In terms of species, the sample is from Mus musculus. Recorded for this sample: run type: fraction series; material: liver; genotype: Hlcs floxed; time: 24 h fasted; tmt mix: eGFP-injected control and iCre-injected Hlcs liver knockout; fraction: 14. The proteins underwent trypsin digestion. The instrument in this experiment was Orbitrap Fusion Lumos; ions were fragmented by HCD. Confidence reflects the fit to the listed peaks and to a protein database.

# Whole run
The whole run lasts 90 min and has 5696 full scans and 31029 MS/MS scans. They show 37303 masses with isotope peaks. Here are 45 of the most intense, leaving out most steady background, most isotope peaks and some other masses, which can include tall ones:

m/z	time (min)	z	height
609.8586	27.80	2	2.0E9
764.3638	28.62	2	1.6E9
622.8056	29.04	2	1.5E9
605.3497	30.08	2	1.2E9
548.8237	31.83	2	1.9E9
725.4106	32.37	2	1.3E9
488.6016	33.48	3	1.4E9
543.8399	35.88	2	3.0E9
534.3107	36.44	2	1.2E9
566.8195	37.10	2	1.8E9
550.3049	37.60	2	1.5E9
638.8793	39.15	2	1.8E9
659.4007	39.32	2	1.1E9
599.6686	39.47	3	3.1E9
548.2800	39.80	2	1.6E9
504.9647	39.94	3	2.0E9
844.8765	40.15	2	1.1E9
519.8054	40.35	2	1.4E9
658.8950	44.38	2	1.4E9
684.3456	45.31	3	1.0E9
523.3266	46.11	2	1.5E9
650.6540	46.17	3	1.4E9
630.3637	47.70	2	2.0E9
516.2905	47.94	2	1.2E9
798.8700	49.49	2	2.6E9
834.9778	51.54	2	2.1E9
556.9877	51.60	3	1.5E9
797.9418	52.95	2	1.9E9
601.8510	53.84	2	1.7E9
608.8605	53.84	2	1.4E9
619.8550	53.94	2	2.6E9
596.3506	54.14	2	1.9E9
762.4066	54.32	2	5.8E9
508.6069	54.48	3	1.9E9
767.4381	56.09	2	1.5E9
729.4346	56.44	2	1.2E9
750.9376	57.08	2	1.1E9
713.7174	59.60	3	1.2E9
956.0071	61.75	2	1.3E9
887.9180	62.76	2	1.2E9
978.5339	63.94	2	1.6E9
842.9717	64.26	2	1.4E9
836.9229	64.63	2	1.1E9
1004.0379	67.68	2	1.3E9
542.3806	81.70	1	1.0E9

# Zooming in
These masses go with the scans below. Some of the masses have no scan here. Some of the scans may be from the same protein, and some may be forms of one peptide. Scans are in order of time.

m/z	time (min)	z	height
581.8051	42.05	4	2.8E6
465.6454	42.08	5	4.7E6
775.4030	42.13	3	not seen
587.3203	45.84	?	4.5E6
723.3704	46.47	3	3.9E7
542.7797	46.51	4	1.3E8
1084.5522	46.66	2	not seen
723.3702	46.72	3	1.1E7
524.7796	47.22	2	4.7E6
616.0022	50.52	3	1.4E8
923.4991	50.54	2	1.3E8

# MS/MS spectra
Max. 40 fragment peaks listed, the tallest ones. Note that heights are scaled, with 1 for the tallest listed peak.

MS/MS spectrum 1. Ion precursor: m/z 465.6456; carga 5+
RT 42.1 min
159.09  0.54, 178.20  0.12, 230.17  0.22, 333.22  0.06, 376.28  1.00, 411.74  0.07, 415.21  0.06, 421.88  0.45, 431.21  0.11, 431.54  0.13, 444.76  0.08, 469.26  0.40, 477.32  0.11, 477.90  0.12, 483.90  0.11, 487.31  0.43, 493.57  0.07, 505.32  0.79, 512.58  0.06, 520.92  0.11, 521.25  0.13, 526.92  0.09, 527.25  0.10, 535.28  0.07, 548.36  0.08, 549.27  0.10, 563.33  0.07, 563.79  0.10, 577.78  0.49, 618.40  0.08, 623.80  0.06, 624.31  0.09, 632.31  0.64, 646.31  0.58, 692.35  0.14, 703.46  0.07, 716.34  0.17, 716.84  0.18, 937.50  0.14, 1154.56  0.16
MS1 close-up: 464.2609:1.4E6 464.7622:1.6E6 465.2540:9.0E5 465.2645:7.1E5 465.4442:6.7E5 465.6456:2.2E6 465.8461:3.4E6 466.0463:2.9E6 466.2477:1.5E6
Interpretation: [+229.1629]-RGHIEDC[+57.0215]GHWTQIEK[+229.1629]
Match confidence: secure
Runners-up: none
Source protein: Bifunctional epoxide hydrolase 2 (Ephx2, P34914)
Fragment matches:
159.09  0.54 immonium W, 178.20  0.12 none, 230.17  0.22 whole tag, 333.22  0.06 none, 376.28  1.00 y1, 411.74  0.07 b5 2+, 415.21  0.06 none, 421.88  0.45 none, 431.21  0.11 b9 3+, 431.54  0.13 b9 3+ iso1, 444.76  0.08 none, 469.26  0.40 b6 2+, 477.32  0.11 none, 477.90  0.12 none, 483.90  0.11 none, 487.31  0.43 y2-H2O, 493.57  0.07 none, 505.32  0.79 y2, 512.58  0.06 none, 520.92  0.11 none, 521.25  0.13 none, 526.92  0.09 b11 3+, 527.25  0.10 b11 3+ iso1, 535.28  0.07 none, 548.36  0.08 none, 549.27  0.10 b7 2+, 563.33  0.07 b3-NH3, 563.79  0.10 none, 577.78  0.49 b8 2+, 618.40  0.08 y3, 623.80  0.06 none, 624.31  0.09 none, 632.31  0.64 none, 646.31  0.58 b9 2+, 692.35  0.14 none, 703.46  0.07 none, 716.34  0.17 none, 716.84  0.18 none, 937.50  0.14 b6, 1154.56  0.16 b8

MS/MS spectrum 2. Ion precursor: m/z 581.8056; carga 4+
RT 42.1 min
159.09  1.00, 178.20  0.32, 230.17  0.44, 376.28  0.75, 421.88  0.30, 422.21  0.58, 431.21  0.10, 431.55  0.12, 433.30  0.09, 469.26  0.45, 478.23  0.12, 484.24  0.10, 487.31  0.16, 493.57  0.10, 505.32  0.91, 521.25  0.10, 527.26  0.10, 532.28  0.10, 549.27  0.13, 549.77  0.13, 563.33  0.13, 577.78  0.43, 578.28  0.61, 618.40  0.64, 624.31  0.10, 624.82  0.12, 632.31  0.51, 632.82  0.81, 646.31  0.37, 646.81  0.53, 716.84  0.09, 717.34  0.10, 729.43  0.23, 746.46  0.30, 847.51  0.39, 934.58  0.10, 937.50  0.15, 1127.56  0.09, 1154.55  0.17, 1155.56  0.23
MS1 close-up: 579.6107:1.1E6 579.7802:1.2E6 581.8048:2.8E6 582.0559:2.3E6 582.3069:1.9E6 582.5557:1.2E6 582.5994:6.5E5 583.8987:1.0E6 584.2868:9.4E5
The same neutral mass as scan 1, in a different charge state and at about the same time. Shared peaks include that scan's b7 2+, b8, b8 2+, b9 2+, b9 3+, y1, y2 and y3.
Interpretation: [+229.1629]-RGHIEDC[+57.0215]GHWTQIEK[+229.1629]
Match confidence: secure
Runners-up: none
Source protein: Bifunctional epoxide hydrolase 2 (Ephx2, P34914)
Fragment matches:
159.09  1.00 immonium W, 178.20  0.32 none, 230.17  0.44 whole tag, 376.28  0.75 y1, 421.88  0.30 none, 422.21  0.58 none, 431.21  0.10 b9 3+, 431.55  0.12 b9 3+ iso1, 433.30  0.09 none, 469.26  0.45 b6 2+, 478.23  0.12 none, 484.24  0.10 none, 487.31  0.16 y2-H2O, 493.57  0.10 none, 505.32  0.91 y2, 521.25  0.10 none, 527.26  0.10 none, 532.28  0.10 none, 549.27  0.13 b7 2+, 549.77  0.13 b7 2+ iso1, 563.33  0.13 b3-NH3, 577.78  0.43 b8 2+, 578.28  0.61 none, 618.40  0.64 y3, 624.31  0.10 none, 624.82  0.12 none, 632.31  0.51 none, 632.82  0.81 none, 646.31  0.37 b9 2+, 646.81  0.53 b9 2+ iso1, 716.84  0.09 none, 717.34  0.10 none, 729.43  0.23 y4-NH3, 746.46  0.30 y4, 847.51  0.39 y5, 934.58  0.10 none, 937.50  0.15 b6, 1127.56  0.09 none, 1154.55  0.17 b8, 1155.56  0.23 b8 iso1

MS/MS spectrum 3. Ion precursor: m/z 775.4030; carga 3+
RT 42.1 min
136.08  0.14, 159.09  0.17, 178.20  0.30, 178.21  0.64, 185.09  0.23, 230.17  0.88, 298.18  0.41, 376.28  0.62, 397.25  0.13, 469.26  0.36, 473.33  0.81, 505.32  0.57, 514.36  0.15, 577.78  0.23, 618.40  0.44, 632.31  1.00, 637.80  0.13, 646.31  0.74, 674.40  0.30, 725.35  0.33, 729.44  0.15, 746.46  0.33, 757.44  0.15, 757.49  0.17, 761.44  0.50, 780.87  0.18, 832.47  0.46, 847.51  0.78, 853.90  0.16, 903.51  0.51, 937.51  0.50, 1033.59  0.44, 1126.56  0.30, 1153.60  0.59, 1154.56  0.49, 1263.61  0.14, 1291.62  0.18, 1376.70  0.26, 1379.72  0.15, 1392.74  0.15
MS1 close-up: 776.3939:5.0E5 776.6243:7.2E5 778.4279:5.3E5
The same neutral mass as scan 1, in a different charge state and at about the same time. The peaks in common include that scan's b6, b6 2+, b8, b8 2+, b9 2+, y1, y2 and y3.
Interpretation: [+229.1629]-RGHIEDC[+57.0215]GHWTQIEK[+229.1629]
Match confidence: secure
Runners-up: none
Source protein: Bifunctional epoxide hydrolase 2 (Ephx2, P34914)
Fragment matches:
136.08  0.14 none, 159.09  0.17 immonium W, 178.20  0.30 none, 178.21  0.64 none, 185.09  0.23 none, 230.17  0.88 whole tag, 298.18  0.41 none, 376.28  0.62 y1, 397.25  0.13 none, 469.26  0.36 b6 2+, 473.33  0.81 none, 505.32  0.57 y2, 514.36  0.15 none, 577.78  0.23 b8 2+, 618.40  0.44 y3, 632.31  1.00 none, 637.80  0.13 b9-NH3 2+, 646.31  0.74 b9 2+, 674.40  0.30 none, 725.35  0.33 none, 729.44  0.15 y4-NH3, 746.46  0.33 y4, 757.44  0.15 none, 757.49  0.17 none, 761.44  0.50 none, 780.87  0.18 b11-H2O 2+, 832.47  0.46 none, 847.51  0.78 y5, 853.90  0.16 b12 2+, 903.51  0.51 none, 937.51  0.50 b6, 1033.59  0.44 y6, 1126.56  0.30 a8, 1153.60  0.59 none, 1154.56  0.49 b8, 1263.61  0.14 a9, 1291.62  0.18 b9, 1376.70  0.26 none, 1379.72  0.15 none, 1392.74  0.15 none

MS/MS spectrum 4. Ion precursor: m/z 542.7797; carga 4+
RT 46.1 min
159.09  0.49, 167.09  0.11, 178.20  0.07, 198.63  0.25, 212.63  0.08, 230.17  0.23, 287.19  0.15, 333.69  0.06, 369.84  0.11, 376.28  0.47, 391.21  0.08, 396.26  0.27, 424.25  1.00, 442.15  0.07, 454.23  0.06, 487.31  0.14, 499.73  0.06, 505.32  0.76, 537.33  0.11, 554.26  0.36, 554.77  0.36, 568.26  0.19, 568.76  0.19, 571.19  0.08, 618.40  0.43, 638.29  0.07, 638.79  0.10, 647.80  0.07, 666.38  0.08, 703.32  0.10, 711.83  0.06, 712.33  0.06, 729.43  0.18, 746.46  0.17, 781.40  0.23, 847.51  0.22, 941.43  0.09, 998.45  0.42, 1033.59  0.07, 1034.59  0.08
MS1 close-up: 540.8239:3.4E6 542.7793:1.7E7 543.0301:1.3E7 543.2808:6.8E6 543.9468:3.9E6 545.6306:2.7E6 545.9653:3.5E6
Against scan 3, the neutral mass is about 156.10 Da lighter. The peaks in common include scan 3's y1, y2, y3, y4, y5 and y6. Moved by the same mass, divided by the ion's charge: that scan's b6 to 781.40 (b5 here), b6 2+ to 391.21 (b5 2+ here), b8 to 998.45 (b7 here), b8 2+ to 499.73 (b7 2+ here), b9 2+ to 568.26 (b8 2+ here).
Interpretation: [+229.1629]-GHIEDC[+57.0215]GHWTQIEK[+229.1629]
Match confidence: secure
Runners-up: none
Source protein: Bifunctional epoxide hydrolase 2 (Ephx2, P34914)
Fragment matches:
159.09  0.49 immonium W, 167.09  0.11 none, 178.20  0.07 none, 198.63  0.25 none, 212.63  0.08 b2 2+, 230.17  0.23 whole tag, 287.19  0.15 b1, 333.69  0.06 b4 2+, 369.84  0.11 none, 376.28  0.47 y1, 391.21  0.08 b5 2+, 396.26  0.27 a2, 424.25  1.00 b2, 442.15  0.07 none, 454.23  0.06 none, 487.31  0.14 y2-H2O, 499.73  0.06 b7 2+, 505.32  0.76 y2, 537.33  0.11 b3, 554.26  0.36 none, 554.77  0.36 none, 568.26  0.19 b8 2+, 568.76  0.19 b8 2+ iso1, 571.19  0.08 none, 618.40  0.43 y3, 638.29  0.07 none, 638.79  0.10 none, 647.80  0.07 none, 666.38  0.08 b4, 703.32  0.10 none, 711.83  0.06 b10 2+, 712.33  0.06 b10 2+ iso1, 729.43  0.18 y4-NH3, 746.46  0.17 y4, 781.40  0.23 b5, 847.51  0.22 y5, 941.43  0.09 b6, 998.45  0.42 b7, 1033.59  0.07 y6, 1034.59  0.08 y6 iso1

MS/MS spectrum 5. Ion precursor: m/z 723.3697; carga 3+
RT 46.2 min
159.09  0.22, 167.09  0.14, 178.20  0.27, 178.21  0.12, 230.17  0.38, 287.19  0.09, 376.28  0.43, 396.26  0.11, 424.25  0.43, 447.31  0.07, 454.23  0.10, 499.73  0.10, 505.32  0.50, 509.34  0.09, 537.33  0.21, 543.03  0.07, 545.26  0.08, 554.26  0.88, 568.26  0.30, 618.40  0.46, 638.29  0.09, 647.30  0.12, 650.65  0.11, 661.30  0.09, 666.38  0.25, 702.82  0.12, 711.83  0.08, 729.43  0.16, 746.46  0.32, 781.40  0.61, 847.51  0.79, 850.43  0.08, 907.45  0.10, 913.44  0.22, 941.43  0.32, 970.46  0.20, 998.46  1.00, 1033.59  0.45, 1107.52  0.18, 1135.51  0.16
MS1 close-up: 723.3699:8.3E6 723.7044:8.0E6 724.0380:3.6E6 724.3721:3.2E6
Same neutral mass as scan 4, in a different charge state and at about the same time. Shared peaks include that scan's b8 2+, b10 2+, y1, y2, y3, y4, y5 and y6.
Interpretation: [+229.1629]-GHIEDC[+57.0215]GHWTQIEK[+229.1629]
Match confidence: secure
Runners-up: none
Source protein: Bifunctional epoxide hydrolase 2 (Ephx2, P34914)
Fragment matches:
159.09  0.22 immonium W, 167.09  0.14 none, 178.20  0.27 none, 178.21  0.12 none, 230.17  0.38 whole tag, 287.19  0.09 b1, 376.28  0.43 y1, 396.26  0.11 a2, 424.25  0.43 b2, 447.31  0.07 none, 454.23  0.10 none, 499.73  0.10 b7 2+, 505.32  0.50 y2, 509.34  0.09 a3, 537.33  0.21 b3, 543.03  0.07 none, 545.26  0.08 none, 554.26  0.88 none, 568.26  0.30 b8 2+, 618.40  0.46 y3, 638.29  0.09 none, 647.30  0.12 none, 650.65  0.11 none, 661.30  0.09 b9 2+, 666.38  0.25 b4, 702.82  0.12 b10-H2O 2+, 711.83  0.08 b10 2+, 729.43  0.16 y4-NH3, 746.46  0.32 y4, 781.40  0.61 b5, 847.51  0.79 y5, 850.43  0.08 none, 907.45  0.10 none, 913.44  0.22 a6, 941.43  0.32 b6, 970.46  0.20 a7, 998.46  1.00 b7, 1033.59  0.45 y6, 1107.52  0.18 a8, 1135.51  0.16 b8

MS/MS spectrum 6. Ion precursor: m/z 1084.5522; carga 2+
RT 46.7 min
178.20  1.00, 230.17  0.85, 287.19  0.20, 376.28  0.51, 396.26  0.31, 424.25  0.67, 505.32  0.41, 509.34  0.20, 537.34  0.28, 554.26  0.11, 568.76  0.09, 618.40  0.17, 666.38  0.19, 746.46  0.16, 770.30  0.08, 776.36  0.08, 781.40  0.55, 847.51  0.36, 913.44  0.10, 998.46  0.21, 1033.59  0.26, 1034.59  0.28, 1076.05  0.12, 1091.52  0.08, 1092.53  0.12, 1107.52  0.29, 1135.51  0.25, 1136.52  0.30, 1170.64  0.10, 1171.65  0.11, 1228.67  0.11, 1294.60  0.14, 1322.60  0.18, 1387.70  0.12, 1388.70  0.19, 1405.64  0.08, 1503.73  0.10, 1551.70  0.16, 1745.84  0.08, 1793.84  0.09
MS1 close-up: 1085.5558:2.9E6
The same neutral mass as scan 4, in a different charge state. The peaks in common include that scan's b5, b7, y1, y2, y3, y4, y5 and y6.
Interpretation: [+229.1629]-GHIEDC[+57.0215]GHWTQIEK[+229.1629]
Match confidence: secure
Runners-up: none
Source protein: Bifunctional epoxide hydrolase 2 (Ephx2, P34914)
Fragment matches:
178.20  1.00 none, 230.17  0.85 whole tag, 287.19  0.20 b1, 376.28  0.51 y1, 396.26  0.31 a2, 424.25  0.67 b2, 505.32  0.41 y2, 509.34  0.20 a3, 537.34  0.28 b3, 554.26  0.11 none, 568.76  0.09 none, 618.40  0.17 y3, 666.38  0.19 b4, 746.46  0.16 y4, 770.30  0.08 none, 776.36  0.08 none, 781.40  0.55 b5, 847.51  0.36 y5, 913.44  0.10 none, 998.46  0.21 b7, 1033.59  0.26 y6, 1034.59  0.28 y6 iso1, 1076.05  0.12 none, 1091.52  0.08 none, 1092.53  0.12 none, 1107.52  0.29 a8, 1135.51  0.25 b8, 1136.52  0.30 b8 iso1, 1170.64  0.10 y7, 1171.65  0.11 y7 iso1, 1228.67  0.11 none, 1294.60  0.14 none, 1322.60  0.18 none, 1387.70  0.12 y9, 1388.70  0.19 y9 iso1, 1405.64  0.08 none, 1503.73  0.10 none, 1551.70  0.16 none, 1745.84  0.08 none, 1793.84  0.09 none

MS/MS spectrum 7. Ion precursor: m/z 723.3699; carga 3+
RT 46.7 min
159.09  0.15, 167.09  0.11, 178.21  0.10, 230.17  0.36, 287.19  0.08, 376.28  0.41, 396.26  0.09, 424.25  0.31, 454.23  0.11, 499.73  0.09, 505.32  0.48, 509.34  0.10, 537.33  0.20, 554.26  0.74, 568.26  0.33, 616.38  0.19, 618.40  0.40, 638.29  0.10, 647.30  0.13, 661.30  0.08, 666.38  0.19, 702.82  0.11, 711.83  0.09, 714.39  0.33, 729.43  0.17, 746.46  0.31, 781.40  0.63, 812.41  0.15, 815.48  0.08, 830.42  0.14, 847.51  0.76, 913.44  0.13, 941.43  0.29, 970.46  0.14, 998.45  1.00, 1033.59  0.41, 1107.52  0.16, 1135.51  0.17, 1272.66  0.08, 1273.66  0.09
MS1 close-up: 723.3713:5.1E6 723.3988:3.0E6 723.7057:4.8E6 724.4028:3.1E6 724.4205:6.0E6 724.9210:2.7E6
The same precursor as scan 5. The peaks in common include that scan's b9 2+, b10 2+, y1, y2, y3, y4, y5 and y6.
Interpretation: [+229.1629]-GHIEDC[+57.0215]GHWTQIEK[+229.1629]
Match confidence: secure
Runners-up: none
Source protein: Bifunctional epoxide hydrolase 2 (Ephx2, P34914)
Fragment matches:
159.09  0.15 immonium W, 167.09  0.11 none, 178.21  0.10 none, 230.17  0.36 whole tag, 287.19  0.08 b1, 376.28  0.41 y1, 396.26  0.09 a2, 424.25  0.31 b2, 454.23  0.11 none, 499.73  0.09 b7 2+, 505.32  0.48 y2, 509.34  0.10 a3, 537.33  0.20 b3, 554.26  0.74 none, 568.26  0.33 b8 2+, 616.38  0.19 none, 618.40  0.40 y3, 638.29  0.10 none, 647.30  0.13 none, 661.30  0.08 b9 2+, 666.38  0.19 b4, 702.82  0.11 b10-H2O 2+, 711.83  0.09 b10 2+, 714.39  0.33 none, 729.43  0.17 y4-NH3, 746.46  0.31 y4, 781.40  0.63 b5, 812.41  0.15 none, 815.48  0.08 none, 830.42  0.14 none, 847.51  0.76 y5, 913.44  0.13 a6, 941.43  0.29 b6, 970.46  0.14 a7, 998.45  1.00 b7, 1033.59  0.41 y6, 1107.52  0.16 a8, 1135.51  0.17 b8, 1272.66  0.08 none, 1273.66  0.09 none

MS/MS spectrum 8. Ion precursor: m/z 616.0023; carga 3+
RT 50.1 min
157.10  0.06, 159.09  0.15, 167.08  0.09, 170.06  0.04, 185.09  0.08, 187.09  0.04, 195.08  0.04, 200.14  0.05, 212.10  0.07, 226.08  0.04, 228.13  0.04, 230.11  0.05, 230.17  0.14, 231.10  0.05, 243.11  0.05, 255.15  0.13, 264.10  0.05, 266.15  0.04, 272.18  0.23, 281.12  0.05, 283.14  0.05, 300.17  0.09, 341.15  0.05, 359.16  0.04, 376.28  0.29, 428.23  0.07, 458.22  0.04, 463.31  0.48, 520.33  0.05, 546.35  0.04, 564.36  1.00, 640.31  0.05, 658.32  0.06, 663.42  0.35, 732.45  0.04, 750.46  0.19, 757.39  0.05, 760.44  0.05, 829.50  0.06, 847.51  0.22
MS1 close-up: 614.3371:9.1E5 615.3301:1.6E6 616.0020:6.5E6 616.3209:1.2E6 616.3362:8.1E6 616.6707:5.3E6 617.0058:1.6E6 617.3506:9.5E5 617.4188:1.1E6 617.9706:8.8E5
Interpretation: WLQTEVQNPSVTSK[+229.1629]
Match confidence: secure
Runners-up: none
Source protein: Bifunctional epoxide hydrolase 2 (Ephx2, P34914)
Fragment matches:
157.10  0.06 int(PS-CO), 159.09  0.15 immonium W, 167.08  0.09 int(PS-H2O), 170.06  0.04 none, 185.09  0.08 int(PS), 187.09  0.04 none, 195.08  0.04 none, 200.14  0.05 none, 212.10  0.07 int(NP), 226.08  0.04 none, 228.13  0.04 int(VQ), 230.11  0.05 int(QT), 230.17  0.14 whole tag, 231.10  0.05 int(TE), 243.11  0.05 int(QN), 255.15  0.13 none, 264.10  0.05 none, 266.15  0.04 none, 272.18  0.23 a2, 281.12  0.05 none, 283.14  0.05 none, 300.17  0.09 b2, 341.15  0.05 int(QTE-H2O), 359.16  0.04 int(QTE), 376.28  0.29 y1, 428.23  0.07 b3, 458.22  0.04 int(QTEV), 463.31  0.48 y2, 520.33  0.05 none, 546.35  0.04 y3-H2O, 564.36  1.00 y3, 640.31  0.05 b5-H2O, 658.32  0.06 b5, 663.42  0.35 y4, 732.45  0.04 y5-H2O, 750.46  0.19 y5, 757.39  0.05 b6, 760.44  0.05 none, 829.50  0.06 y6-H2O, 847.51  0.22 y6

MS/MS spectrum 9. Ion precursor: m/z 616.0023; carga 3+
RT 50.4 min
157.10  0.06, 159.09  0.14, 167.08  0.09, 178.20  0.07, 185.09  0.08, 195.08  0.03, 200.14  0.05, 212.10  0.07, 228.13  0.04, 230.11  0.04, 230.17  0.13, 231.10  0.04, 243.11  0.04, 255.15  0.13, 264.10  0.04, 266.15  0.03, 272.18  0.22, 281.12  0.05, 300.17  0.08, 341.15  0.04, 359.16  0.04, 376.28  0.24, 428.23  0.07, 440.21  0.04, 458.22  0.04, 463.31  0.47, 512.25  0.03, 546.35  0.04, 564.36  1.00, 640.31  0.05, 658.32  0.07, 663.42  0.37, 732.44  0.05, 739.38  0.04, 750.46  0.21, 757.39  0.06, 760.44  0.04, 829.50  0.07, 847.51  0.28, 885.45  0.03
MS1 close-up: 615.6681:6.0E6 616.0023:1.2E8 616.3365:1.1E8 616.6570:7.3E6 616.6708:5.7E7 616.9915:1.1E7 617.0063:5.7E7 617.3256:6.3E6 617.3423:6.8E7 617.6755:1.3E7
The same precursor as scan 8 and at about the same time. Shared peaks include scan 8's b5, b6, y1, y2, y3, y4, y5 and y6.
Interpretation: WLQTEVQNPSVTSK[+229.1629]
Match confidence: secure
Runners-up: none
Source protein: Bifunctional epoxide hydrolase 2 (Ephx2, P34914)
Fragment matches:
157.10  0.06 int(PS-CO), 159.09  0.14 immonium W, 167.08  0.09 int(PS-H2O), 178.20  0.07 none, 185.09  0.08 int(PS), 195.08  0.03 none, 200.14  0.05 none, 212.10  0.07 int(NP), 228.13  0.04 int(VQ), 230.11  0.04 int(QT), 230.17  0.13 whole tag, 231.10  0.04 int(TE), 243.11  0.04 int(QN), 255.15  0.13 none, 264.10  0.04 none, 266.15  0.03 none, 272.18  0.22 a2, 281.12  0.05 none, 300.17  0.08 b2, 341.15  0.04 int(QTE-H2O), 359.16  0.04 int(QTE), 376.28  0.24 y1, 428.23  0.07 b3, 440.21  0.04 none, 458.22  0.04 int(QTEV), 463.31  0.47 y2, 512.25  0.03 b4-NH3, 546.35  0.04 y3-H2O, 564.36  1.00 y3, 640.31  0.05 b5-H2O, 658.32  0.07 b5, 663.42  0.37 y4, 732.44  0.05 y5-H2O, 739.38  0.04 b6-H2O, 750.46  0.21 y5, 757.39  0.06 b6, 760.44  0.04 none, 829.50  0.07 y6-H2O, 847.51  0.28 y6, 885.45  0.03 b7

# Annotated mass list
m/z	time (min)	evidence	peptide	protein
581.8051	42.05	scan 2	[+229.1629]-RGHIEDC[+57.0215]GHWTQIEK[+229.1629]	Ephx2
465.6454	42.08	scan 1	[+229.1629]-RGHIEDC[+57.0215]GHWTQIEK[+229.1629]	Ephx2
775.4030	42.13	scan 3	[+229.1629]-RGHIEDC[+57.0215]GHWTQIEK[+229.1629]	Ephx2
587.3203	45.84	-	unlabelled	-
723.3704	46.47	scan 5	[+229.1629]-GHIEDC[+57.0215]GHWTQIEK[+229.1629]	Ephx2
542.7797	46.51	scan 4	[+229.1629]-GHIEDC[+57.0215]GHWTQIEK[+229.1629]	Ephx2
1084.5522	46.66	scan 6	[+229.1629]-GHIEDC[+57.0215]GHWTQIEK[+229.1629]	Ephx2
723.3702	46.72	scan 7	[+229.1629]-GHIEDC[+57.0215]GHWTQIEK[+229.1629]	Ephx2
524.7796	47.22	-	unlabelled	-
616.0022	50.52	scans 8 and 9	WLQTEVQNPSVTSK[+229.1629]	Ephx2
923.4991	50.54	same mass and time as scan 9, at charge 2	WLQTEVQNPSVTSK[+229.1629]	Ephx2

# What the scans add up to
- Scans 1, 2, 3, 4, 5, 6, 7, 8 and 9: 3 peptides of Bifunctional epoxide hydrolase 2 (Ephx2, P34914). These scans cover residues 515-529 and 540-553 of its 554 residues.